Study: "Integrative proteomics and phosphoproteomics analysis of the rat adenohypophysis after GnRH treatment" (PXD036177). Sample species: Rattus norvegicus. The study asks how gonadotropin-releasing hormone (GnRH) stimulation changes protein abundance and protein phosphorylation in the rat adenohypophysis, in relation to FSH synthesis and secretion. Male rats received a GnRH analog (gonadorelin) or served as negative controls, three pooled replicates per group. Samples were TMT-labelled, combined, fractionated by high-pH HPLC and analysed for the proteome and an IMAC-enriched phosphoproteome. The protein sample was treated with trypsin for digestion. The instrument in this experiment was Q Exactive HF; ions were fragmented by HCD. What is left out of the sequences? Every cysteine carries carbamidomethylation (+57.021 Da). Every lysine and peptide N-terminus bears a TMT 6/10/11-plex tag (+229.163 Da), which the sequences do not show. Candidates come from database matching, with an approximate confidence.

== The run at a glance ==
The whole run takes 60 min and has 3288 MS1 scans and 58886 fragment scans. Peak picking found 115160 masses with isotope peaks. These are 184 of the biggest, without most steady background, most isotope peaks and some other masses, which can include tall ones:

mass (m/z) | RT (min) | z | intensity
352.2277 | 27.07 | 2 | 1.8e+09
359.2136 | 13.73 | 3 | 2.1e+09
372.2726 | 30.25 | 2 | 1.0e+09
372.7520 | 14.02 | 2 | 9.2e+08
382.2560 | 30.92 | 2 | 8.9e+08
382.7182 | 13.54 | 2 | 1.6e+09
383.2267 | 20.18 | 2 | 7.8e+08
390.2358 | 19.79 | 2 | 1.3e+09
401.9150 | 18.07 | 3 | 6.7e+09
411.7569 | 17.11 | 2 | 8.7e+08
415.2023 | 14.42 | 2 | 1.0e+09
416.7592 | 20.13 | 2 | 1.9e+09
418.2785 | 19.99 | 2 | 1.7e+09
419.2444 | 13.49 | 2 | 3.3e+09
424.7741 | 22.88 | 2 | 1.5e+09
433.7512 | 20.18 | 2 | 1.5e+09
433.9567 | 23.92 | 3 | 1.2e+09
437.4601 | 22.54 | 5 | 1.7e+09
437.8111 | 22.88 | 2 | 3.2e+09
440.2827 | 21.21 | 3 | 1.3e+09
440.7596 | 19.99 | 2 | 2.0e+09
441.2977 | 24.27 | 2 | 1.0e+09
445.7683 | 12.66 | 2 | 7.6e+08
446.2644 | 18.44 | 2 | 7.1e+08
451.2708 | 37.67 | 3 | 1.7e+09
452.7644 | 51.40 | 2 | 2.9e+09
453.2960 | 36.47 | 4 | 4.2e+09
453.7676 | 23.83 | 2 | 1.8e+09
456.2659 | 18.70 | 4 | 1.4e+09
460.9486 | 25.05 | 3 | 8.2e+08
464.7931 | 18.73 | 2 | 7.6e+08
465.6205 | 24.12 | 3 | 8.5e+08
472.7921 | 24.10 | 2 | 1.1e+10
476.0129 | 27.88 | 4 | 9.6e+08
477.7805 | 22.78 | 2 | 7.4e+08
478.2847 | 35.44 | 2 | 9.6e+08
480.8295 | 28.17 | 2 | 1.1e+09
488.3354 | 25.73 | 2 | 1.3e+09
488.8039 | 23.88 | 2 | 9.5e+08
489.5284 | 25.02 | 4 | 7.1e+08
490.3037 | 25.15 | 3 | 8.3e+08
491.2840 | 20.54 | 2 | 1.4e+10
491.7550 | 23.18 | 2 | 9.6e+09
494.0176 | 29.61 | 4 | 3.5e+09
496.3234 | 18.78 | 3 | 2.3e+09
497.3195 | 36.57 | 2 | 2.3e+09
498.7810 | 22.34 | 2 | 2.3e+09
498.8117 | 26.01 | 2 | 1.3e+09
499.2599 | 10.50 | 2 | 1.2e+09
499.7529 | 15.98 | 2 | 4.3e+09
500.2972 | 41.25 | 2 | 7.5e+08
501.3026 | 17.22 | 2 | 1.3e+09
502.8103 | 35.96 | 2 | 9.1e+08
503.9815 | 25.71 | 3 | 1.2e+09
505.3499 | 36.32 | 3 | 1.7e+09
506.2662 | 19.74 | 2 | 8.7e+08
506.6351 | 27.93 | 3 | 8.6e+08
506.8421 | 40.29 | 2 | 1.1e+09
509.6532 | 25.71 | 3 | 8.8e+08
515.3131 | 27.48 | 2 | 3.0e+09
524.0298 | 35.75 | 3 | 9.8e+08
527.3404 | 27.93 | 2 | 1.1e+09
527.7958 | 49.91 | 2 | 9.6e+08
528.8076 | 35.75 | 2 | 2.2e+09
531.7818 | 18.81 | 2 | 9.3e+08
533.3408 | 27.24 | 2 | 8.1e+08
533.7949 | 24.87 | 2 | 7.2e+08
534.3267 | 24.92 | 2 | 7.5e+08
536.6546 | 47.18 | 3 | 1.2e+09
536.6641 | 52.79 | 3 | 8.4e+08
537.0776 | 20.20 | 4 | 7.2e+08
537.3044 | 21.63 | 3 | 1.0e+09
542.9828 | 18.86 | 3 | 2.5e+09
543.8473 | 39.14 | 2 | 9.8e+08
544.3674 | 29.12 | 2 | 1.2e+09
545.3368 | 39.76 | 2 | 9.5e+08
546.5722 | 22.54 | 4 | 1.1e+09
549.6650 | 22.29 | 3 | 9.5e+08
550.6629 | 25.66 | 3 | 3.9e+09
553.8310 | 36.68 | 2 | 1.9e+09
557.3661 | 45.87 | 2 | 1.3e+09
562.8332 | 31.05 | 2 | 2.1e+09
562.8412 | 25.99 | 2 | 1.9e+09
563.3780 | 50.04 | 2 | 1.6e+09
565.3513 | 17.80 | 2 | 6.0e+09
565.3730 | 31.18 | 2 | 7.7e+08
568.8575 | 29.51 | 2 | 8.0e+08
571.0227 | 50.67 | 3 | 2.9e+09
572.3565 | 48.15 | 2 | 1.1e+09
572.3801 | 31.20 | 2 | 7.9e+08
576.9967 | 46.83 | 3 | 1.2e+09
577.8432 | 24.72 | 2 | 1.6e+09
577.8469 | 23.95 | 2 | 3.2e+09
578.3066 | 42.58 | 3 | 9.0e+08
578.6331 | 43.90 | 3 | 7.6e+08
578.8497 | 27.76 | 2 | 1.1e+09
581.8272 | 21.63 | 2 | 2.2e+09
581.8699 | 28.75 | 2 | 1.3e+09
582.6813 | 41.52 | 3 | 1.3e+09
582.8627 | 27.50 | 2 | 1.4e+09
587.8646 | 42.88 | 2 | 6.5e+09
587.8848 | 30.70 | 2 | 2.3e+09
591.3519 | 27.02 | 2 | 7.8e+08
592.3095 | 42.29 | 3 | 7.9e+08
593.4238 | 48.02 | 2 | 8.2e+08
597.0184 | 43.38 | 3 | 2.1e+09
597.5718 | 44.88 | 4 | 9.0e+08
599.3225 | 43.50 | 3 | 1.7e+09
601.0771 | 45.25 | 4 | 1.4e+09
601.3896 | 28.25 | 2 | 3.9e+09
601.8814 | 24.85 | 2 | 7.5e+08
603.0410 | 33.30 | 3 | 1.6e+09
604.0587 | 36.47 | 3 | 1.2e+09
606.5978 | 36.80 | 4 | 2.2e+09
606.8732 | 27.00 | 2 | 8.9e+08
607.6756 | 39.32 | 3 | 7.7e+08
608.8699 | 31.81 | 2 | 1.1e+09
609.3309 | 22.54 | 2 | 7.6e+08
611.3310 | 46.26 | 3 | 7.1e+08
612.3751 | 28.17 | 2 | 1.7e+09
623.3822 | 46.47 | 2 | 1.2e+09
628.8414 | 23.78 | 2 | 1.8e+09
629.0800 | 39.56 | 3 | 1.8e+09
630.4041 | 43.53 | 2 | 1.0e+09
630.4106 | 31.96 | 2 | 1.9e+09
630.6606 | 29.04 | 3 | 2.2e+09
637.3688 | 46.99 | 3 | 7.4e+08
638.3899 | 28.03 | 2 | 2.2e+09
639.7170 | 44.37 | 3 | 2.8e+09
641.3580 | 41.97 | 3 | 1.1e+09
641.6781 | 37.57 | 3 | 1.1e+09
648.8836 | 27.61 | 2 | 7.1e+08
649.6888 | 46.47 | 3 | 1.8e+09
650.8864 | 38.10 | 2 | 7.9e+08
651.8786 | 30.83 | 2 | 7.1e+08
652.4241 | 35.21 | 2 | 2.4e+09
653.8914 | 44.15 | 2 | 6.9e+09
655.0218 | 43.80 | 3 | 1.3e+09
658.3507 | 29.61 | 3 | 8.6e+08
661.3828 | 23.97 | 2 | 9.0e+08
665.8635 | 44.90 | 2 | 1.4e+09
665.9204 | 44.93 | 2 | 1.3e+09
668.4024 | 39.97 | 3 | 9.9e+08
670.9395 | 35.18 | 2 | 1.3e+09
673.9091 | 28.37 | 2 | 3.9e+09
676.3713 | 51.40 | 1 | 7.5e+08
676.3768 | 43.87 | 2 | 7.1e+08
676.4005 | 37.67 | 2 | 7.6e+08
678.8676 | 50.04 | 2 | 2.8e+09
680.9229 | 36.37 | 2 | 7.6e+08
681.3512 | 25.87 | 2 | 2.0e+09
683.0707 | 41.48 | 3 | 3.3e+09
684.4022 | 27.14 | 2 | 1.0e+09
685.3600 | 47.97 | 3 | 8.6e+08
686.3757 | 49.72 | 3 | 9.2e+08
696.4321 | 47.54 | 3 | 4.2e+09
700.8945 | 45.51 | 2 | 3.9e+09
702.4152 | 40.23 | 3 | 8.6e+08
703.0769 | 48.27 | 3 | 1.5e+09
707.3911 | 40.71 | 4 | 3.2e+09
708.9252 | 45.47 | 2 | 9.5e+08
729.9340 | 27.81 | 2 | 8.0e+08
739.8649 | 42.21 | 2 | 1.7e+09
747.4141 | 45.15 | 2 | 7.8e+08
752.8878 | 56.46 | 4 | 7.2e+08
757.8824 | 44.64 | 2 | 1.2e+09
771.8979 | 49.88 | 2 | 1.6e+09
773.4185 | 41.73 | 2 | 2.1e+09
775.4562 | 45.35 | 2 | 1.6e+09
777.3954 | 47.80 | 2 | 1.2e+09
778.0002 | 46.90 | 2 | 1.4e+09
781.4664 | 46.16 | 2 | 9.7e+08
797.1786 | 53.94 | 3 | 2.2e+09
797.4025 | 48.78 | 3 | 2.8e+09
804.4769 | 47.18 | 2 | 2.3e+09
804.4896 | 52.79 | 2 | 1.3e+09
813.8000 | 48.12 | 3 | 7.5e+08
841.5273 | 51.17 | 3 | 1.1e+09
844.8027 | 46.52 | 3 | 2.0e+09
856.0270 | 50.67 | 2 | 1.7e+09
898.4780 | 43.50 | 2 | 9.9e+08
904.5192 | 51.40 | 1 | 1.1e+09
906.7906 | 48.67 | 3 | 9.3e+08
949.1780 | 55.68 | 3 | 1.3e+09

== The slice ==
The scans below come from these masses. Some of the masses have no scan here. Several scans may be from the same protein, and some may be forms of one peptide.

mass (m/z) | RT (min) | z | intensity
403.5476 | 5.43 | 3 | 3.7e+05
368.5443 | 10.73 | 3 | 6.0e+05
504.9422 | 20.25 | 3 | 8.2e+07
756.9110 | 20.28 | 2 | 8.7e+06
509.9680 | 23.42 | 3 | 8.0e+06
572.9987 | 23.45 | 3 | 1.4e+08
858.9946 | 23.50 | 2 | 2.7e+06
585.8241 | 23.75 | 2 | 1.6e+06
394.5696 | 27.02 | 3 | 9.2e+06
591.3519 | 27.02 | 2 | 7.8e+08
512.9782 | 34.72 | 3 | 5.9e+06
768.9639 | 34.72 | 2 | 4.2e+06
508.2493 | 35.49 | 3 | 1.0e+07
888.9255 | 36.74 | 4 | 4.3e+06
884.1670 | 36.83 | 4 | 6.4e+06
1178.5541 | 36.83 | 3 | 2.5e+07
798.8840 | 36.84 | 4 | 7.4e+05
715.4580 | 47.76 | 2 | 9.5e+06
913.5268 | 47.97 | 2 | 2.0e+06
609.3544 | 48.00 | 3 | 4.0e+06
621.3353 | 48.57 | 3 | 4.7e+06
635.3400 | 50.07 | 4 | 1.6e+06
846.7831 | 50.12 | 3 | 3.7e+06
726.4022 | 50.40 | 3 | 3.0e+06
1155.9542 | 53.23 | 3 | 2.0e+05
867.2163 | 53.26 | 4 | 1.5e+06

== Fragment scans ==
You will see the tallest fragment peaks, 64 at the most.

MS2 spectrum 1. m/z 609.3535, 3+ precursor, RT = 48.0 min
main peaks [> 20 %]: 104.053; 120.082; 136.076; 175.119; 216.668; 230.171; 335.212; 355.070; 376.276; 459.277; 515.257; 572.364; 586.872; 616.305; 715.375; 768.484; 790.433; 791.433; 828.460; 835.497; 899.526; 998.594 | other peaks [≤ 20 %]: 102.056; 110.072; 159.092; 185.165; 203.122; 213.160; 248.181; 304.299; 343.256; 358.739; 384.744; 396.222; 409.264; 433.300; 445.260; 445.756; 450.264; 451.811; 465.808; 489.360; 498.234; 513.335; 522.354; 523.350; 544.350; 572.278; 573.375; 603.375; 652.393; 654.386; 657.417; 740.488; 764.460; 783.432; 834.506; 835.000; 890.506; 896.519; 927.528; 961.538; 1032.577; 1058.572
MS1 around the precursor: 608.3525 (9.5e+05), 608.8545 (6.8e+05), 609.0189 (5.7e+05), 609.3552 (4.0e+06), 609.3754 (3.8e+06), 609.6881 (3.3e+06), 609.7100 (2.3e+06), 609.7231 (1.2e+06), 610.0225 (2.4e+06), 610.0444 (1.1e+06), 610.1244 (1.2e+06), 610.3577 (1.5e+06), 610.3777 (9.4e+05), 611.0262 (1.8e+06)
What each peak is: 175.119 = y1 +R, 515.257 = y4 +PQD, 616.305 = y5 +T, 715.375 = y6 +V, 828.460 = y7 +I, 927.528 = y8 +V, 1058.572 = y9 +M, 459.277 = b2 +TQ, 572.364 = b3 +L, 768.484 = b5 +PV, 899.526 = b6 +M, 998.594 = b7 +V, 498.234 = y4-NH3, 652.393 = b4-NH3, 740.488 = a5, 185.165 = VI-CO internal, 213.160 = VI internal, 104.053 = imm(M), 230.171 = whole tag
First choice: TQLPVMVIVTPQDR
How sure: 99%
From: Nucleolar protein 6 (Nol6, A0A0G2QC27)

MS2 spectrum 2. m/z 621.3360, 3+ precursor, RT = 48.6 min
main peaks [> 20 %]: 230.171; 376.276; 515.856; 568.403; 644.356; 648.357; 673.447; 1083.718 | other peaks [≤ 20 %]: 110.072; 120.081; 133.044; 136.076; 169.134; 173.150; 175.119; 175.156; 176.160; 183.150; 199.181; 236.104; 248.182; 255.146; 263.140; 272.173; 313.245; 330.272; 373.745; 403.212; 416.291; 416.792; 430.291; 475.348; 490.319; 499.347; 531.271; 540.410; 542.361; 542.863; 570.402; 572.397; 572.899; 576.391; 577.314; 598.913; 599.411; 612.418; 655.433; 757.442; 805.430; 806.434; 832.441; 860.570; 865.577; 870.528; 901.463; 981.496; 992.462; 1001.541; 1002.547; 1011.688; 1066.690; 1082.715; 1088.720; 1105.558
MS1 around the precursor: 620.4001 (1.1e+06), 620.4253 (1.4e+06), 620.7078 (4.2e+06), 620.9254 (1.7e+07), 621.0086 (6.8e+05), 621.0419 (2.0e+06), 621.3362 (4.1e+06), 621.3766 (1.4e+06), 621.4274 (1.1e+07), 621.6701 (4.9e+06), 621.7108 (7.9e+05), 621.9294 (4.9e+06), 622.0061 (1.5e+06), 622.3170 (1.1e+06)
What each peak is: 175.119 = y1 +R, 272.173 = y2 +P, 403.212 = y3 +M, 531.271 = y4 +Q, 644.356 = y5 +I, 757.442 = y6 +I, 870.528 = y7 +L, 577.314 = b3 +FAE, 648.357 = b4 +A, 832.441 = b6 +PS, 992.462 = b7 +C, 1105.558 = b8 +L, 255.146 = y2-NH3, 120.081 = imm(F), 133.044 = imm(C(cam)), 230.171 = whole tag
First choice: FAEAPSCLIIQMPR
How sure: 99%
From: Ubiquitin carboxyl-terminal hydrolase CYLD (Cyld, Q66H62)

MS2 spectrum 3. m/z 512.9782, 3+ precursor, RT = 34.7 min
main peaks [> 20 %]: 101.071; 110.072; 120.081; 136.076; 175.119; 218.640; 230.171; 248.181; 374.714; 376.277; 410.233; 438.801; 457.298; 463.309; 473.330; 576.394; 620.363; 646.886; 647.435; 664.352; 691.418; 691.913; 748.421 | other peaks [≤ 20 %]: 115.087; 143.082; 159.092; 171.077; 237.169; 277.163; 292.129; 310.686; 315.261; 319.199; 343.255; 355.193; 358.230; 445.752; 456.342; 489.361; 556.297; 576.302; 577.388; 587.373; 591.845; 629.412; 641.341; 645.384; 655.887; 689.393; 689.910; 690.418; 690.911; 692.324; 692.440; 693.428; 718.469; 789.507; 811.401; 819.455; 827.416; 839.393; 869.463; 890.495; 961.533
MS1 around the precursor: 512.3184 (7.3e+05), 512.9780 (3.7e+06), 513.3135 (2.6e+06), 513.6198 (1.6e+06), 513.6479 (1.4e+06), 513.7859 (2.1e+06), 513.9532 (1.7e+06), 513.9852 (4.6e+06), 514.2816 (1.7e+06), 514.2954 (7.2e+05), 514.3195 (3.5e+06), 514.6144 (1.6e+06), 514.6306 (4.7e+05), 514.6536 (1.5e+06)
What each peak is: 376.277 = y1 +K, 463.309 = y2 +S, 576.394 = y3 +L, 647.435 = y4 +A, 718.469 = y5 +A, 789.507 = y6 +A, 358.230 = b2 +GA, 457.298 = b3 +V, 620.363 = b4 +Y, 748.421 = b5 +Q, 819.455 = b6 +A, 890.495 = b7 +A, 961.533 = b8 +A, 101.071 = imm(Q), 136.076 = imm(Y), 230.171 = whole tag
First choice: GAVYQAAALSK
How sure: 99%
From: Hypoxia up-regulated protein 1 (Hyou1, Q63617)

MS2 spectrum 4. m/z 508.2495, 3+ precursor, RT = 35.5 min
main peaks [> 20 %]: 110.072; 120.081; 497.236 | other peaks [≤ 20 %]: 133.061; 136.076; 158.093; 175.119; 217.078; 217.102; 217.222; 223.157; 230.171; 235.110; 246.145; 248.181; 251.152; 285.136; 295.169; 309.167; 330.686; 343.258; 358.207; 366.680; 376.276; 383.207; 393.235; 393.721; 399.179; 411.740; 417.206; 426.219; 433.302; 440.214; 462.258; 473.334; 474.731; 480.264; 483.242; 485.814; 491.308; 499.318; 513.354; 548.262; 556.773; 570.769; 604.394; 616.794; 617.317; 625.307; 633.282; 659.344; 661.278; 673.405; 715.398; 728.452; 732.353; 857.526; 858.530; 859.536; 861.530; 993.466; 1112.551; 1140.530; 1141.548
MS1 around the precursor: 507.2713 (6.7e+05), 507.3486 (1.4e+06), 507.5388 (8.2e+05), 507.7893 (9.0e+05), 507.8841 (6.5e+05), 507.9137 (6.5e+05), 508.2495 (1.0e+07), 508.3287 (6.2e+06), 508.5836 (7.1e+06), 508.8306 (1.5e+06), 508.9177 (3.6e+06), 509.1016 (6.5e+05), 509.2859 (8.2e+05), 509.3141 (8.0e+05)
What each peak is: 133.061 = y1 +N, 246.145 = y2 +I, 383.207 = y3 +H, 393.235 = b1 +Y, 480.264 = b2 +S, 309.167 = b3²⁺ +H, 732.353 = b4 +D, 366.680 = b4²⁺, 440.214 = b5²⁺ +F, 993.466 = b6 +N, 497.236 = b6²⁺, 1140.530 = b7 +F, 570.769 = b7²⁺, 462.258 = b2-H2O, 223.157 = HI-CO internal, 251.152 = HI internal, 285.136 = FH internal, 399.179 = NFH internal, 110.072 = imm(H), 120.081 = imm(F), 136.076 = imm(Y), 230.171 = whole tag
First choice: YSHDFNFHIN
How sure: 99%
From: Hypoxia up-regulated protein 1 (Hyou1, Q63617)

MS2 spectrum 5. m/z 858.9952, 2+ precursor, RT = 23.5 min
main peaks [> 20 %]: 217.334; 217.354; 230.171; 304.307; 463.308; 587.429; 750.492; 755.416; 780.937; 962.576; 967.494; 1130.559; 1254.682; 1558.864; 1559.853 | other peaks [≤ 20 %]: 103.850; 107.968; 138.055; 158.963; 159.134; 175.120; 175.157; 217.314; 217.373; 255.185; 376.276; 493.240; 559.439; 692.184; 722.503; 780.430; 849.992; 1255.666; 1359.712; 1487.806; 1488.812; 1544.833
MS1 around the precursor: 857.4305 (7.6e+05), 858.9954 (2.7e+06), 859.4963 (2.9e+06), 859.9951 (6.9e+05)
What each peak is: 376.276 = y1 +K, 463.308 = y2 +S, 755.416 = y4 +YE, 967.494 = y6 +PD, 1130.559 = y7 +Y, 587.429 = b1 +K, 750.492 = b2 +Y, 962.576 = b4 +PD, 1254.682 = b6 +YE, 559.439 = a1, 722.503 = a2, 849.992 = p-H2O²⁺, 230.171 = whole tag
First choice: KYPDYESK
How sure: 99%
From: Hypoxia up-regulated protein 1 (Hyou1, Q63617)

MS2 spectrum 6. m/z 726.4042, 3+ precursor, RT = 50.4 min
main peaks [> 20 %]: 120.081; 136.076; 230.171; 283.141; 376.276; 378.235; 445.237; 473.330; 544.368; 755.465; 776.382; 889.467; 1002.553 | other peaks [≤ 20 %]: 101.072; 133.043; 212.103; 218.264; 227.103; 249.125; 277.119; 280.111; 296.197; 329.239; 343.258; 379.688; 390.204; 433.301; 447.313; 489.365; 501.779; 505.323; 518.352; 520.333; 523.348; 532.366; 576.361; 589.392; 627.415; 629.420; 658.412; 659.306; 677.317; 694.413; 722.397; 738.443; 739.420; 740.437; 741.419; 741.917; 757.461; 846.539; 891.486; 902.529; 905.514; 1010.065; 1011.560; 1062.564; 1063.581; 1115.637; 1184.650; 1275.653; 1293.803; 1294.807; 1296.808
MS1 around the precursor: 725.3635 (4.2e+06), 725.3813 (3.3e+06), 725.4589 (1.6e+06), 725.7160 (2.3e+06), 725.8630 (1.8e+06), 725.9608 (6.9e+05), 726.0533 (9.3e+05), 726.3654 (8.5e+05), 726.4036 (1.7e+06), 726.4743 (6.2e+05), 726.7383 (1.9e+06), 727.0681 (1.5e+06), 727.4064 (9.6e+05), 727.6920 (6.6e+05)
What each peak is: 376.276 = y1 +K, 473.330 = y2 +P, 544.368 = y3 +A, 658.412 = y4 +N, 755.465 = y5 +P, 378.235 = y5²⁺, 902.529 = y6 +F, 1062.564 = y7 +C, 677.317 = b4, 776.382 = b5 +V, 889.467 = b6 +I, 1002.553 = b7 +L, 1115.637 = b8 +I, 738.443 = y5-NH3, 659.306 = b4-H2O, 212.103 = PN internal, 283.141 = PNA internal, 120.081 = imm(F), 133.043 = imm(C(cam)), 230.171 = whole tag
First choice: DNMSVILICFPNAPK
How sure: 99%
From: Protein phosphatase 1A (Ppm1a, P20650)

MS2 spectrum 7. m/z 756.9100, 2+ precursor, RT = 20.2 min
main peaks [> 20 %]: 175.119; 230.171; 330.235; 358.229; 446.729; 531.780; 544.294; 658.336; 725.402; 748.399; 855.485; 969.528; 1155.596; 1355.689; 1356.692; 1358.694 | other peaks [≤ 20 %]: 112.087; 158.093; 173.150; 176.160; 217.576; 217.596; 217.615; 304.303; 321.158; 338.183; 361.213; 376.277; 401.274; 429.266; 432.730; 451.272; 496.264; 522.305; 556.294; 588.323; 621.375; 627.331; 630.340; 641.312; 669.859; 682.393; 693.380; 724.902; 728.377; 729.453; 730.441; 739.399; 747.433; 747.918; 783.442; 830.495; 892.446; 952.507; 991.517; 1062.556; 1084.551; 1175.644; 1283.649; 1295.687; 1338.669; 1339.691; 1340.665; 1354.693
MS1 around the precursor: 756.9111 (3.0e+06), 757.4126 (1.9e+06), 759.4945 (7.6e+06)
What each peak is: 175.119 = y1 +R, 338.183 = y2 +Y, 451.272 = y3 +L, 522.305 = y4 +A, 621.375 = y5 +V, 855.485 = y7 +PH, 969.528 = y8 +N, 1084.551 = y9 +D, 1155.596 = y10 +A, 358.229 = b1 +Q, 429.266 = b2 +A, 544.294 = b3 +D, 658.336 = b4 +N, 892.446 = b6 +PH, 446.729 = b6²⁺, 991.517 = b7 +V, 496.264 = b7²⁺, 1062.556 = b8 +A, 531.780 = b8²⁺, 1175.644 = b9 +L, 588.323 = b9²⁺, 669.859 = b10²⁺ +Y, 158.093 = y1-NH3, 321.158 = y2-NH3, 952.507 = y8-NH3, 641.312 = b4-NH3, 330.235 = a1, 401.274 = a2, 630.340 = a4, 748.399 = p-NH3²⁺, 112.087 = imm(R-NH3), 230.171 = whole tag
First choice: QADNPHVALYR
How sure: 99%
From: Hypoxia up-regulated protein 1 (Hyou1, Q63617)

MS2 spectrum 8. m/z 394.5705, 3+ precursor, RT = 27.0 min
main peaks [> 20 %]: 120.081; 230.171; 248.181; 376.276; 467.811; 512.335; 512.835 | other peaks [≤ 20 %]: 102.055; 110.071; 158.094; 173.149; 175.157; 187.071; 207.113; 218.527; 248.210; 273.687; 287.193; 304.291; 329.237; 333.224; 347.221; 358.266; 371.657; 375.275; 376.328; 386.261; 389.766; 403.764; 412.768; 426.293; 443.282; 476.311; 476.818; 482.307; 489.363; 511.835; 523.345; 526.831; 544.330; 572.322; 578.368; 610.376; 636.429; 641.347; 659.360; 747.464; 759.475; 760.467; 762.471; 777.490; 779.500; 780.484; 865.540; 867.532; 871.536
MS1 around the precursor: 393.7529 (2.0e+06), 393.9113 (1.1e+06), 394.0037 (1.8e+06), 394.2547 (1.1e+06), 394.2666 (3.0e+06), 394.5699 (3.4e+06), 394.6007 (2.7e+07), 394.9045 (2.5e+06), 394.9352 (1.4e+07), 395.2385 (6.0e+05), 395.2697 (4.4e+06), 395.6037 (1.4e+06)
What each peak is: 376.276 = y1 +K, 523.345 = y2 +F, 610.376 = y3 +S, 287.193 = b1 +G, 386.261 = b2 +V, 443.282 = b3 +G, 572.322 = b4 +E, 659.360 = b5 +S, 641.347 = b5-H2O, 358.266 = a2, 544.330 = a4, 102.055 = imm(E), 120.081 = imm(F), 230.171 = whole tag
First choice: GVGESFK
How sure: 99%
From: Hypoxia up-regulated protein 1 (Hyou1, Q63617)

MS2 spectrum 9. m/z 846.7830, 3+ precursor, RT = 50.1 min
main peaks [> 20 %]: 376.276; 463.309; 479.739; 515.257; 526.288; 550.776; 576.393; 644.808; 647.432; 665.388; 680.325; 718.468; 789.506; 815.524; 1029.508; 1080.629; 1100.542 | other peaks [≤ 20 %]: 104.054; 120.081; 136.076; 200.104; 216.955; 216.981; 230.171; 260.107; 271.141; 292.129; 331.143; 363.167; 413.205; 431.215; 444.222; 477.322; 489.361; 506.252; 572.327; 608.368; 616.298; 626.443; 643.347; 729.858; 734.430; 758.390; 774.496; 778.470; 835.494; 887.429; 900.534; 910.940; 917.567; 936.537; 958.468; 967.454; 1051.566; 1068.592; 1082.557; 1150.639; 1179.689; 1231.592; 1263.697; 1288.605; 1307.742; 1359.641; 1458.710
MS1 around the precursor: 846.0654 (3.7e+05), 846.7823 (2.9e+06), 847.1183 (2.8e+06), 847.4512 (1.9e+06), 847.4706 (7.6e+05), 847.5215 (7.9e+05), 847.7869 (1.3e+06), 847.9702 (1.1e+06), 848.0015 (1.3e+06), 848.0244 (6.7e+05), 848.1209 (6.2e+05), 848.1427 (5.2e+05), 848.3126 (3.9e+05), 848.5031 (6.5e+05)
Compared with scan 3, the neutral mass is about 1001.41 Da heavier. Shared peaks include that scan's y1, y2, y3, y4, y5 and y6. Moved by the same mass: scan 3's b2 to 1359.641 (b12 here), b3 to 1458.710 (b13 here).
What each peak is: 376.276 = y1 +K, 463.309 = y2 +S, 576.393 = y3 +L, 647.432 = y4 +A, 718.468 = y5 +A, 789.506 = y6 +A, 917.567 = y7 +Q, 1080.629 = y8 +Y, 1179.689 = y9 +V, 1307.742 = y11 +GA, 572.327 = b3 +N(deam)IN, 758.390 = b5 +AD, 887.429 = b6 +E, 958.468 = b7 +A, 1029.508 = b8 +A, 1100.542 = b9 +A, 1231.592 = b10 +M, 1288.605 = b11 +G, 1359.641 = b12 +A, 1458.710 = b13 +V, 900.534 = y7-NH3, 200.104 = QA internal, 260.107 = AMG internal, 271.141 = QAA internal, 292.129 = YQ internal, 331.143 = AAMG internal, 363.167 = YQA internal, 104.054 = imm(M), 136.076 = imm(Y), 230.171 = whole tag
First choice: N(deam)INADEAAAMGAVYQAAALSK
How sure: 60%
Not ruled out: NIN(deam)ADEAAAMGAVYQAAALSK (35%)
Positional isomers that this scan does not fully resolve.
From: Hypoxia up-regulated protein 1 (Hyou1, Q63617)

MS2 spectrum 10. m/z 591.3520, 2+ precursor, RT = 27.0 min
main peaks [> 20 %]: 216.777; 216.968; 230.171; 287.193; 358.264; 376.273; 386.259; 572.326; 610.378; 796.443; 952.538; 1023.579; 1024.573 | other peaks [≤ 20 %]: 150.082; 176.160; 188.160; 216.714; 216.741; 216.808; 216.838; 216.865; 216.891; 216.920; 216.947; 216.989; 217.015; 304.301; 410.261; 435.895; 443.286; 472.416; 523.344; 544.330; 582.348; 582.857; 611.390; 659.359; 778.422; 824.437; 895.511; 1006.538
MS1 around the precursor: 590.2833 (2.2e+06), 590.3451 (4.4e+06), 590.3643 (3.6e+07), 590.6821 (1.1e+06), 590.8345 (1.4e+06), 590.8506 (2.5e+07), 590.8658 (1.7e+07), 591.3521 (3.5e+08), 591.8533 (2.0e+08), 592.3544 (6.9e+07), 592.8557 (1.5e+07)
The same neutral mass as scan 8, in a different charge state and at about the same time. The peaks in common include that scan's b1, b2, b3, b4, b5, y1, y2 and y3.
What each peak is: 376.273 = y1 +K, 523.344 = y2 +F, 610.378 = y3 +S, 796.443 = y5 +GE, 895.511 = y6 +V, 287.193 = b1 +G, 386.259 = b2 +V, 443.286 = b3 +G, 572.326 = b4 +E, 659.359 = b5 +S, 358.264 = a2, 544.330 = a4, 582.348 = p-H2O²⁺, 230.171 = whole tag
First choice: GVGESFK
How sure: 99%
From: Hypoxia up-regulated protein 1 (Hyou1, Q63617)

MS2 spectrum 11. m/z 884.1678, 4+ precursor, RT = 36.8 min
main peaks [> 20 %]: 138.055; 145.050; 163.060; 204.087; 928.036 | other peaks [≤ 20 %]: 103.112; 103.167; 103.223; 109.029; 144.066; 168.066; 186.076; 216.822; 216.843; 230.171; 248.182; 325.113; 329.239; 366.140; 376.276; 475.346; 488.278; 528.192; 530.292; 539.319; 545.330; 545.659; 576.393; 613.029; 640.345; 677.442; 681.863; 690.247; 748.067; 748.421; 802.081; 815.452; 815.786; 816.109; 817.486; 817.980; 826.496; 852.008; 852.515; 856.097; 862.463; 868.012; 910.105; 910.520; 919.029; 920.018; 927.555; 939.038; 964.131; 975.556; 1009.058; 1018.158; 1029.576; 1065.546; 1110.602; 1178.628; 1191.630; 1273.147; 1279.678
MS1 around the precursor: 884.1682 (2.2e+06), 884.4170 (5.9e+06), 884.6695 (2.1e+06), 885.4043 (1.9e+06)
What each peak is: 376.276 = y1 +K, 475.346 = y2 +V, 576.393 = y3 +T, 677.442 = y4 +T, 329.239 = b1 +V, 748.421 = b5, 862.463 = b6 +N, 975.556 = b7 +L, 138.055 = oxonium HexNAc fragment, 144.066 = oxonium HexNAc fragment, 168.066 = oxonium HexNAc-2H2O, 186.076 = oxonium HexNAc-H2O, 204.087 = oxonium HexNAc, 366.140 = oxonium HexHexNAc, 528.192 = oxonium Hex2HexNAc, 826.496 = Y0²⁺, 928.036 = Y1²⁺, 1029.576 = Y2²⁺, 1110.602 = Y3²⁺, 1191.630 = Y4²⁺, 230.171 = whole tag
First choice: VFGSQNLTTVK, glycosylated (about 1882 Da of glycan, composition uncertain)
How sure: 90%
From: Hypoxia up-regulated protein 1 (Hyou1, Q63617)

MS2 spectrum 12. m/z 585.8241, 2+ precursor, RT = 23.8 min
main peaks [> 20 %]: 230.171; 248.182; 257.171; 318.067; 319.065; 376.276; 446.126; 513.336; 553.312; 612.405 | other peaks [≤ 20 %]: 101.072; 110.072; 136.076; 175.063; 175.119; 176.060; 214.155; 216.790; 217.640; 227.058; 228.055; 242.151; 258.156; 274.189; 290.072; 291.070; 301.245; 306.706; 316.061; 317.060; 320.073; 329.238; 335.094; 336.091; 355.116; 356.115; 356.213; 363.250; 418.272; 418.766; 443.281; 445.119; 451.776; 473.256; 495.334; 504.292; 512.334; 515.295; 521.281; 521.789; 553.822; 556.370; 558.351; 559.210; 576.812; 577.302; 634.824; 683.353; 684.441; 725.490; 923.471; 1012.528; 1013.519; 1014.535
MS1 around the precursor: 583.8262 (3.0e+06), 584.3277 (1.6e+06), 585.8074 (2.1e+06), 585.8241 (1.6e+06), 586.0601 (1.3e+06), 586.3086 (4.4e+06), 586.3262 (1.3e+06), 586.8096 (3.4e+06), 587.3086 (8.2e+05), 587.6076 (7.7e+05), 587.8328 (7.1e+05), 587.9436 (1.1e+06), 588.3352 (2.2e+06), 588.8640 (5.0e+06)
What each peak is: no assignments
First choice: no reliable match

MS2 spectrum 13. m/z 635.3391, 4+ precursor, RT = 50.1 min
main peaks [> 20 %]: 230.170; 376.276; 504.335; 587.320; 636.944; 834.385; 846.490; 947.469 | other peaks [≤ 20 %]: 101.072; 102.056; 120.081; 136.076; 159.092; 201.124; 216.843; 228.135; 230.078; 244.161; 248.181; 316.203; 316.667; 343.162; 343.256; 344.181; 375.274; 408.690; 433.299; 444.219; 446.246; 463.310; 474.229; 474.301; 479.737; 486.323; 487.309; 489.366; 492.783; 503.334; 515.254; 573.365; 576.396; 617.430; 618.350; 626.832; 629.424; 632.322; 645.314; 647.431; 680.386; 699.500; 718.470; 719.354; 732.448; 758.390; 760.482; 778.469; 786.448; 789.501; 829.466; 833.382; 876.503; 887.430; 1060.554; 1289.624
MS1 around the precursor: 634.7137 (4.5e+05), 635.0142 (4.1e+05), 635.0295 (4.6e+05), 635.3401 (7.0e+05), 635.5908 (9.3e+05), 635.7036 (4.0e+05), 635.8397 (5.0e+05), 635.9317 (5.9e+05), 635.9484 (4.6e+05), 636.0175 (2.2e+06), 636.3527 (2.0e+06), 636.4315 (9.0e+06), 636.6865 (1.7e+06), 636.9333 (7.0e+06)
What each peak is: 376.276 = y1 +K, 463.310 = y2 +S, 576.396 = y3 +L, 647.431 = y4 +A, 718.470 = y5 +A, 789.501 = y6 +A, 758.390 = b5, 887.430 = b6 +E, 629.424 = y4-H2O, 101.072 = imm(Q), 102.056 = imm(E), 136.076 = imm(Y), 230.170 = whole tag
First choice: N(deam)INADEAAAMGAVYQAAALSK
How sure: 45%
Not ruled out: NIN(deam)ADEAAAMGAVYQAAALSK (45%)
Positional isomers that this scan does not fully resolve.
From: Hypoxia up-regulated protein 1 (Hyou1, Q63617)

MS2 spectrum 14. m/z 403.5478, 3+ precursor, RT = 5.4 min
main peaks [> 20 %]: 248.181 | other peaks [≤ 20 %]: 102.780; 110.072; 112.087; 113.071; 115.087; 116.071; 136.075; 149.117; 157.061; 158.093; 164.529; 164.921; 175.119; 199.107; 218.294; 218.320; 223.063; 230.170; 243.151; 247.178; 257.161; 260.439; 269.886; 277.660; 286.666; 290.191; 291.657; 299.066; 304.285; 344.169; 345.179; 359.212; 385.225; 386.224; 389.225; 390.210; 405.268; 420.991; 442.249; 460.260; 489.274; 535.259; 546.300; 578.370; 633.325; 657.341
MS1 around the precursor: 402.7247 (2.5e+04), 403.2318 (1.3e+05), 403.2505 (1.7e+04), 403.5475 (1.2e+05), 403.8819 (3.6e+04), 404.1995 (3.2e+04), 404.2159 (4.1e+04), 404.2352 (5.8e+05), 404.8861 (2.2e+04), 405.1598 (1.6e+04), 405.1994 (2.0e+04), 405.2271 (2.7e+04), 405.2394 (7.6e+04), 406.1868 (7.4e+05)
What each peak is: no assignments
First choice: unidentified

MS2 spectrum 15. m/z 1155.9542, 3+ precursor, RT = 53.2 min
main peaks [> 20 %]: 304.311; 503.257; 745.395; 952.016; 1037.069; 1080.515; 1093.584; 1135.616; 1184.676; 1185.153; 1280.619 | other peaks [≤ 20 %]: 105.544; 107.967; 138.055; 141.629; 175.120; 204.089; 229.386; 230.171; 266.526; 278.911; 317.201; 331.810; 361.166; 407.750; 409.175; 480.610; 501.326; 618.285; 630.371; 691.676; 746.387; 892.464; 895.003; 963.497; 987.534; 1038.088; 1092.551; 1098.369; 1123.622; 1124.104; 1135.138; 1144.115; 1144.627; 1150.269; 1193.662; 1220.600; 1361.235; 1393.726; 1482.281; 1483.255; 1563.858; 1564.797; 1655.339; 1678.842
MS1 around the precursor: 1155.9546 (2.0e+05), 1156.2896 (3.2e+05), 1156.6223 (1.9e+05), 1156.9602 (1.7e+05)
What each peak is: 175.120 = y1 +R, 503.257 = y4 +QAE, 618.285 = y5 +N(deam), 1080.515 = y9, 1280.619 = y11 +TV, 1393.726 = y12 +I, 1678.842 = y15 +DAV, 1123.622 = y18²⁺ +PIK, 1361.235 = y22²⁺, 1483.255 = y24²⁺ +ED, 317.201 = b1 +S, 501.326 = b3 +LA, 630.371 = b4 +E, 745.395 = b5 +D, 892.464 = b6 +F, 963.497 = b7 +A, 1092.551 = b8 +E, 1220.600 = b9 +Q, 952.016 = b13²⁺, 987.534 = b14²⁺ +A, 1037.069 = b15²⁺ +V, 1144.115 = b17²⁺ +IT, 1193.662 = b18²⁺ +V, 1482.281 = b23²⁺, 1135.138 = b17-H2O²⁺, 1135.616 = b17-NH3²⁺, 1184.676 = b18-H2O²⁺, 1185.153 = b18-NH3²⁺, 1150.269 = p-NH3³⁺, 230.171 = whole tag
First choice: SLAEDFAEQPIKDAVITVPAFFN(deam)QAER
How sure: 98%
From: Hypoxia up-regulated protein 1 (Hyou1, Q63617)

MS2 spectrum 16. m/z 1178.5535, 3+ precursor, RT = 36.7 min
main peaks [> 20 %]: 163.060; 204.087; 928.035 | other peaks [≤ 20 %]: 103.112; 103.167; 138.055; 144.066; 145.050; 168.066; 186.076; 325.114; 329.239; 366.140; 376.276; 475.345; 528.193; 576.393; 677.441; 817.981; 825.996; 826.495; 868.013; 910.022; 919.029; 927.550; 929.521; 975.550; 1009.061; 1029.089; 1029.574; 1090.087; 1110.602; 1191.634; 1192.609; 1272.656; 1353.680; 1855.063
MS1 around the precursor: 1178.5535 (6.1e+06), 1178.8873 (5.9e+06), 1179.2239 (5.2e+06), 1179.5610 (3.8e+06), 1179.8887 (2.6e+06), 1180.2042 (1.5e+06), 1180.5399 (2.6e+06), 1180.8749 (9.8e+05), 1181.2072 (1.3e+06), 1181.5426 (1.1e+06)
What each peak is: 376.276 = y1 +K, 475.345 = y2 +V, 576.393 = y3 +T, 677.441 = y4 +T, 329.239 = b1 +V, 975.550 = b7, 138.055 = oxonium HexNAc fragment, 144.066 = oxonium HexNAc fragment, 168.066 = oxonium HexNAc-2H2O, 186.076 = oxonium HexNAc-H2O, 204.087 = oxonium HexNAc, 366.140 = oxonium HexHexNAc, 528.193 = oxonium Hex2HexNAc, 826.495 = Y0²⁺, 928.035 = Y1²⁺, 1029.574 = Y2²⁺, 1110.602 = Y3²⁺, 1191.634 = Y4²⁺, 1272.656 = Y5²⁺, 1855.063 = Y1
First choice: VFGSQNLTTVK, glycosylated (about 1882 Da of glycan, composition uncertain)
How sure: 90%
From: Hypoxia up-regulated protein 1 (Hyou1, Q63617)

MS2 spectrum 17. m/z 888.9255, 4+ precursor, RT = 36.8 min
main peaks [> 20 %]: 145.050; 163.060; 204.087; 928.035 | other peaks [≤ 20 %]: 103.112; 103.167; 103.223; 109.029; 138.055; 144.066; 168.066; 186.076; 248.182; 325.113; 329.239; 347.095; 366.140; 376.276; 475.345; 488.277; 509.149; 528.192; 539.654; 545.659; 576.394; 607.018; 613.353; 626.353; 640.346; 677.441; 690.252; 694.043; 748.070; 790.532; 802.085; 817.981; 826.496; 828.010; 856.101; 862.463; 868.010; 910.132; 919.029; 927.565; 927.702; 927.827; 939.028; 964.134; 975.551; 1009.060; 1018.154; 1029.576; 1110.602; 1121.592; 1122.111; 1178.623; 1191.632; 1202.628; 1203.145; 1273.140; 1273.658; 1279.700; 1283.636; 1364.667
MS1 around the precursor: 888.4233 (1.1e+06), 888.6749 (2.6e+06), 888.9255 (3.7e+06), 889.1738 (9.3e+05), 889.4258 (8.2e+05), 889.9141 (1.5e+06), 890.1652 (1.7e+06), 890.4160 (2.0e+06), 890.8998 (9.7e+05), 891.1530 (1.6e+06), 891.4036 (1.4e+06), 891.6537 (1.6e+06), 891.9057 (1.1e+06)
What each peak is: 376.276 = y1 +K, 475.345 = y2 +V, 576.394 = y3 +T, 677.441 = y4 +T, 790.532 = y5 +L, 329.239 = b1 +V, 862.463 = b6, 975.551 = b7 +L, 138.055 = oxonium HexNAc fragment, 144.066 = oxonium HexNAc fragment, 168.066 = oxonium HexNAc-2H2O, 186.076 = oxonium HexNAc-H2O, 204.087 = oxonium HexNAc, 366.140 = oxonium HexHexNAc, 528.192 = oxonium Hex2HexNAc, 826.496 = Y0²⁺, 928.035 = Y1²⁺, 1029.576 = Y2²⁺, 1110.602 = Y3²⁺, 1191.632 = Y4²⁺
First choice: VFGSQNLTTVK with an N-glycan of about 1899 Da, composition not settled, taking the precursor as the M+2 isotope peak
How sure: 90%
From: Hypoxia up-regulated protein 1 (Hyou1, Q63617)

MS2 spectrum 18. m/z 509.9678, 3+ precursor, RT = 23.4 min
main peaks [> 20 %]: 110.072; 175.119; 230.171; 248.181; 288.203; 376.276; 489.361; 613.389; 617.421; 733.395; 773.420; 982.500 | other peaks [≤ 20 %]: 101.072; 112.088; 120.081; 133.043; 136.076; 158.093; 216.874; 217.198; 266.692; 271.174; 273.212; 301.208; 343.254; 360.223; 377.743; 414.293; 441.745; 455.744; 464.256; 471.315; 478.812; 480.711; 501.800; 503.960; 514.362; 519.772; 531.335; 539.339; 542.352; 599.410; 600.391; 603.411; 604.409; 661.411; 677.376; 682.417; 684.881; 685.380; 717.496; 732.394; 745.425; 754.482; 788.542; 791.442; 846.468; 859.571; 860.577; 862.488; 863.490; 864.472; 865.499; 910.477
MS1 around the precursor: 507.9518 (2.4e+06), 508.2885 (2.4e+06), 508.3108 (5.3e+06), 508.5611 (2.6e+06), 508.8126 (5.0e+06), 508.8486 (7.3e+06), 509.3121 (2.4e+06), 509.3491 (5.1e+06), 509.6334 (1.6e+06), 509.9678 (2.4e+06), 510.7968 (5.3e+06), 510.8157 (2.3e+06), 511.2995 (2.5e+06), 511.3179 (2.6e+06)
What each peak is: 376.276 = y1 +K, 489.361 = y2 +L, 617.421 = y3 +Q, 754.482 = y4 +H, 377.743 = y4²⁺, 343.254 = b1 +L, 471.315 = b2 +Q, 542.352 = b3 +A, 613.389 = b4 +A, 773.420 = b5 +C, 910.477 = b6 +H, 455.744 = b6²⁺, 519.772 = b7²⁺ +Q, 599.410 = y3-H2O, 600.391 = y3-NH3, 745.425 = a5, 503.960 = p-NH3³⁺, 101.072 = imm(Q), 110.072 = imm(H), 133.043 = imm(C(cam)), 230.171 = whole tag
First choice: LQAACHQLK isolated at M+1
How sure: 99%
From: Nucleolar protein 6 (Nol6, A0A0G2QC27)

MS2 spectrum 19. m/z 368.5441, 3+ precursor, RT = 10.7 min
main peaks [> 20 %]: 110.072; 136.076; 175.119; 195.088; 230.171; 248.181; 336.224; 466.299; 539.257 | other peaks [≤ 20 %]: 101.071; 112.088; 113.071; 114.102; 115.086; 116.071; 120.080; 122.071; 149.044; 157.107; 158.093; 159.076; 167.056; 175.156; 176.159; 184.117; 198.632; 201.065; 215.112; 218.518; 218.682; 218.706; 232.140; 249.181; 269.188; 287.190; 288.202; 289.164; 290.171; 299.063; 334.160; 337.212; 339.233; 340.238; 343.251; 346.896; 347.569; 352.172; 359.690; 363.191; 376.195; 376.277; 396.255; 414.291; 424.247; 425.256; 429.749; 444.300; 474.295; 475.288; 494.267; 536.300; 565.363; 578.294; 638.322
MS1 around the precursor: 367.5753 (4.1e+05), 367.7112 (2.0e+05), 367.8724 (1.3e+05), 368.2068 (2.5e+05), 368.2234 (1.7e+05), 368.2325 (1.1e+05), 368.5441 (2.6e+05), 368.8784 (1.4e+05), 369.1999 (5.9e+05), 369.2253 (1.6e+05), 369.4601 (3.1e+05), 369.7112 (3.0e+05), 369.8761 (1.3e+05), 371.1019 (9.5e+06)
What each peak is: 175.119 = y1 +R, 232.140 = y2 +G, 289.164 = y3 +G, 376.195 = y4 +S, 539.257 = y5 +Y, 638.322 = y6 +V, 184.117 = b1²⁺ +H, 466.299 = b2 +V, 565.363 = b3 +V, 157.107 = y1-H2O, 158.093 = y1-NH3, 215.112 = y2-NH3, 339.233 = a1, 110.072 = imm(H), 112.088 = imm(R-NH3), 136.076 = imm(Y), 230.171 = whole tag
First choice: HVVYSGGR
How sure: 99%
From: Mitochondrial uncoupling protein 4 (Slc25a27, Q9EPH5)

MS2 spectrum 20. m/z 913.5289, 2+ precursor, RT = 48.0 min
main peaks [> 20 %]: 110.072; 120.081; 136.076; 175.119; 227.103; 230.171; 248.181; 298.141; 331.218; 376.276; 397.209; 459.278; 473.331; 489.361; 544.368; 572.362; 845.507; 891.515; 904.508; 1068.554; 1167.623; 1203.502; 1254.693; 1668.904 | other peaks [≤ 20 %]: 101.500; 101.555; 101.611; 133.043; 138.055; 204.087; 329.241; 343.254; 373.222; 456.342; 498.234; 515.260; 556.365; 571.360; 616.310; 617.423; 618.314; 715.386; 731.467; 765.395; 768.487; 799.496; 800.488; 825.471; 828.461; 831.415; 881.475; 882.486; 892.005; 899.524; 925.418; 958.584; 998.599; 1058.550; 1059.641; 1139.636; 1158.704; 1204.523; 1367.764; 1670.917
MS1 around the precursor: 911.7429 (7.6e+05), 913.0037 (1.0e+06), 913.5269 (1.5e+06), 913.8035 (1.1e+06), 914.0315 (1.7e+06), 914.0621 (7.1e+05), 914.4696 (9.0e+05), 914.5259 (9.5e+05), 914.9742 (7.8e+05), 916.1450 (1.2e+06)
The same neutral mass as scan 1, in a different charge state and at about the same time. The peaks in common include that scan's b5, b6, b7, y1, y4, y5, y6 and y7.
What each peak is: 175.119 = y1 +R, 515.260 = y4 +PQD, 616.310 = y5 +T, 715.386 = y6 +V, 828.461 = y7 +I, 1254.693 = y11, 1367.764 = y12 +L, 331.218 = b1 +T, 459.278 = b2 +Q, 572.362 = b3 +L, 768.487 = b5 +PV, 899.524 = b6 +M, 998.599 = b7 +V, 498.234 = y4-NH3, 1139.636 = y10-H2O, 882.486 = b6-NH3, 544.368 = a3, 904.508 = p-H2O²⁺, 230.171 = whole tag
First choice: TQLPVMVIVTPQDR
How sure: 99%
From: Nucleolar protein 6 (Nol6, A0A0G2QC27)

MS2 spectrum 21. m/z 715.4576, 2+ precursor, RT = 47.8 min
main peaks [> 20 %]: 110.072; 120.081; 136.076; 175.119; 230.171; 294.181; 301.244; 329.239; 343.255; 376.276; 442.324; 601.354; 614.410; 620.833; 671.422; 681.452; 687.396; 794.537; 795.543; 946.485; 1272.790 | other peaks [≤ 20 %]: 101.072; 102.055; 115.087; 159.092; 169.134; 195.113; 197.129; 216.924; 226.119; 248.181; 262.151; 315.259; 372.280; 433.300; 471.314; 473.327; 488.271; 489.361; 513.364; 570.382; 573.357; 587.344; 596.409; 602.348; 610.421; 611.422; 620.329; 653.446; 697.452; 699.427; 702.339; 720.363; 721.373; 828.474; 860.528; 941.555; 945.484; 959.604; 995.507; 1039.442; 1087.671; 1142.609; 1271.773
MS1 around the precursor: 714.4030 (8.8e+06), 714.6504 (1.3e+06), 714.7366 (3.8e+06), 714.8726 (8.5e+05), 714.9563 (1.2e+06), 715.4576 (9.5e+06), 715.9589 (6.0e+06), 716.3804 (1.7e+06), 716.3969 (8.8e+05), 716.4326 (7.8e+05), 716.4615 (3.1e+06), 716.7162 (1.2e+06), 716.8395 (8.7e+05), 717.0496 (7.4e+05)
What each peak is: 376.276 = y1 +K, 489.361 = y2 +L, 860.528 = y5 +EEL, 959.604 = y6 +V, 1087.671 = y7 +Q, 343.255 = b1 +L, 471.314 = b2 +Q, 570.382 = b3 +V, 699.427 = b4 +E, 828.474 = b5 +E, 941.555 = b6 +L, 315.259 = a1, 101.072 = imm(Q), 102.055 = imm(E), 230.171 = whole tag
First choice: LQVEELLK
How sure: 50%
Not ruled out: LQVEEILK (50%)
The I/L forms fit the peaks equally well.
From: Nucleolar protein 6 (Nol6, A0A0G2QC27)

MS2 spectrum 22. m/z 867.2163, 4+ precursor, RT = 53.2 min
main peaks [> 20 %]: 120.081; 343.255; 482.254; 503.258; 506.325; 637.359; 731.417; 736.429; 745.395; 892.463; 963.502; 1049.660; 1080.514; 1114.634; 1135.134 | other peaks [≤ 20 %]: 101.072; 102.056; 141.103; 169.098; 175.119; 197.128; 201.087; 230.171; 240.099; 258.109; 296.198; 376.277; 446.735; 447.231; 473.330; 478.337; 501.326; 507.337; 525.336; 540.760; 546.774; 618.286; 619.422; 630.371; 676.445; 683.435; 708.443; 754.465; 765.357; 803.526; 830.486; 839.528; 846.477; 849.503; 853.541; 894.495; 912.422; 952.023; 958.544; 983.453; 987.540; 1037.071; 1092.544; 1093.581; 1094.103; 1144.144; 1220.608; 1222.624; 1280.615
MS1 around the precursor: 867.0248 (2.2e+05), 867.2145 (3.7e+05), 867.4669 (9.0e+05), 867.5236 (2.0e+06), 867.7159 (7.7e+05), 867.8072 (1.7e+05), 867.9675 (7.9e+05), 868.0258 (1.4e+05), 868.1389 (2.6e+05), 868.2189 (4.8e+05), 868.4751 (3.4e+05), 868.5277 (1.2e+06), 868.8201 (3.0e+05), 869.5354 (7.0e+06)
Same neutral mass as scan 15, at another charge and at about the same time. Shared peaks include scan 15's b13²⁺, b14²⁺, b15²⁺, y1, y4, y5, y9 and y11.
What each peak is: 175.119 = y1 +R, 503.258 = y4 +QAE, 618.286 = y5 +N(deam), 765.357 = y6 +F, 912.422 = y7 +F, 983.453 = y8 +A, 1080.514 = y9 +P, 540.760 = y9²⁺, 1280.615 = y11 +TV, 501.326 = b3 +SLA, 630.371 = b4 +E, 745.395 = b5 +D, 892.463 = b6 +F, 963.502 = b7 +A, 1092.544 = b8 +E, 1220.608 = b9 +Q, 894.495 = b12²⁺ +PIK, 952.023 = b13²⁺ +D, 987.540 = b14²⁺ +A, 1037.071 = b15²⁺ +V, 1144.144 = b17²⁺ +IT, 1114.634 = y18-H2O²⁺, 1135.134 = b17-H2O²⁺, 473.330 = a3, 141.103 = PA-CO internal, 169.098 = PA internal, 197.128 = VP internal, 201.087 = AE internal, 240.099 = EQ-H2O internal, 258.109 = EQ internal, 683.435 = PIKD internal, 754.465 = PIKDA internal, 853.541 = PIKDAV internal, 101.072 = imm(Q), 102.056 = imm(E), 120.081 = imm(F), 230.171 = whole tag
First choice: SLAEDFAEQPIKDAVITVPAFFN(deam)QAER
How sure: 98%
From: Hypoxia up-regulated protein 1 (Hyou1, Q63617)

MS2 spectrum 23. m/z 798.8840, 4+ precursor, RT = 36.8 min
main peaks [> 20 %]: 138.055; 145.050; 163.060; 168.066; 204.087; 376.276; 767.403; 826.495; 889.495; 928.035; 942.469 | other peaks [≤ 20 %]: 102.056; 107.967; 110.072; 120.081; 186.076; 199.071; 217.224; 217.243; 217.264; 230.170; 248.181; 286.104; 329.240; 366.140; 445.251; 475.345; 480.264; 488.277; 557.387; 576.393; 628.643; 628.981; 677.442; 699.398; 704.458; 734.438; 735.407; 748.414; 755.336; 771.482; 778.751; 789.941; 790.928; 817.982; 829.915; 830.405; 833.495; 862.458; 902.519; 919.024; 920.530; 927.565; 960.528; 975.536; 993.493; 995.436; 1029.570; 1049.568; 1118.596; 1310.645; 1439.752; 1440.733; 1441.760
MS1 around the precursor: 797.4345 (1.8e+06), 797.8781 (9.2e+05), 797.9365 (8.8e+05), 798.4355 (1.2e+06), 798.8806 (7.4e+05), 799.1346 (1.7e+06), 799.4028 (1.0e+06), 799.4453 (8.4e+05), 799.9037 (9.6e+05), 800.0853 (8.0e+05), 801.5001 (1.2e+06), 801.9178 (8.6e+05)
What each peak is: 376.276 = y1 +K, 475.345 = y2 +V, 576.393 = y3 +T, 677.442 = y4 +T, 329.240 = b1 +V, 748.414 = b5, 862.458 = b6 +N, 975.536 = b7 +L, 138.055 = oxonium HexNAc fragment, 168.066 = oxonium HexNAc-2H2O, 186.076 = oxonium HexNAc-H2O, 204.087 = oxonium HexNAc, 366.140 = oxonium HexHexNAc, 826.495 = Y0²⁺, 928.035 = Y1²⁺, 1029.570 = Y2²⁺, 120.081 = imm(F), 230.170 = whole tag
First choice: VFGSQN(HexNAc2Hex7)LTTVK
How sure: 90%
From: Hypoxia up-regulated protein 1 (Hyou1, Q63617)

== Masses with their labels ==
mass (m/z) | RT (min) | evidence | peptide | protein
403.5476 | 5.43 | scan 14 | no label | -
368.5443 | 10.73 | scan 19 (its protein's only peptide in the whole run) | HVVYSGGR | Slc25a27 (rests on one peptide)
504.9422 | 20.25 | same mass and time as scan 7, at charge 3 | QADNPHVALYR | Hyou1
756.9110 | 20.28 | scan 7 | QADNPHVALYR | Hyou1
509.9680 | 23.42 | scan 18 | LQAACHQLK isolated at M+1 | Nol6
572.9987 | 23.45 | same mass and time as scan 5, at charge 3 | KYPDYESK | Hyou1
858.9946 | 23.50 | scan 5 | KYPDYESK | Hyou1
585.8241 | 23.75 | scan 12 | no label | -
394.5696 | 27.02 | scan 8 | GVGESFK | Hyou1
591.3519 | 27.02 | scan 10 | GVGESFK | Hyou1
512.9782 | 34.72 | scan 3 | GAVYQAAALSK | Hyou1
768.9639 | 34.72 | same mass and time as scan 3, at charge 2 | GAVYQAAALSK | Hyou1
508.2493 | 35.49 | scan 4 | YSHDFNFHIN | Hyou1
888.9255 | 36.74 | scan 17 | VFGSQNLTTVK, glycosylated (about 1899 Da of glycan, composition uncertain), taking the precursor as the M+2 isotope peak | Hyou1
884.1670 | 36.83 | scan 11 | VFGSQNLTTVK with an N-glycan of about 1882 Da, composition not settled | Hyou1
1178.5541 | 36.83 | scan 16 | VFGSQNLTTVK carrying about 1882 Da of N-glycan of unsettled composition | Hyou1
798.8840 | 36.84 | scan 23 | VFGSQN(HexNAc2Hex7)LTTVK | Hyou1
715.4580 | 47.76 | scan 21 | LQVEELLK (I or L uncertain) | Nol6
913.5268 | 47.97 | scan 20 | TQLPVMVIVTPQDR | Nol6
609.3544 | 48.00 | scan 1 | TQLPVMVIVTPQDR | Nol6
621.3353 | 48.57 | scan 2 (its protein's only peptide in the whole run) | FAEAPSCLIIQMPR | Cyld (rests on one peptide)
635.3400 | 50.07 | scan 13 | N(deam)INADEAAAMGAVYQAAALSK (site uncertain) | Hyou1
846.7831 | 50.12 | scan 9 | N(deam)INADEAAAMGAVYQAAALSK (site uncertain) | Hyou1
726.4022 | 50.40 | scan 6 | DNMSVILICFPNAPK | Ppm1a
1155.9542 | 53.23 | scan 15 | SLAEDFAEQPIKDAVITVPAFFN(deam)QAER | Hyou1
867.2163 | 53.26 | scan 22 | SLAEDFAEQPIKDAVITVPAFFN(deam)QAER | Hyou1

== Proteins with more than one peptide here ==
- Scans 1, 18, 20 and 21: 3 peptides of Nucleolar protein 6 (Nol6, A0A0G2QC27). These scans cover residues 86-93, 482-490 and 942-955 of its 1146 residues.
- Scans 3, 4, 5, 7, 8, 9, 10, 11, 13, 15, 16, 17, 22 and 23: 8 peptides of Hypoxia up-regulated protein 1 (Hyou1, Q63617). These scans cover residues 107-117, 159-185, 408-428, 487-496, 510-520 and 523-537 of its 999 residues.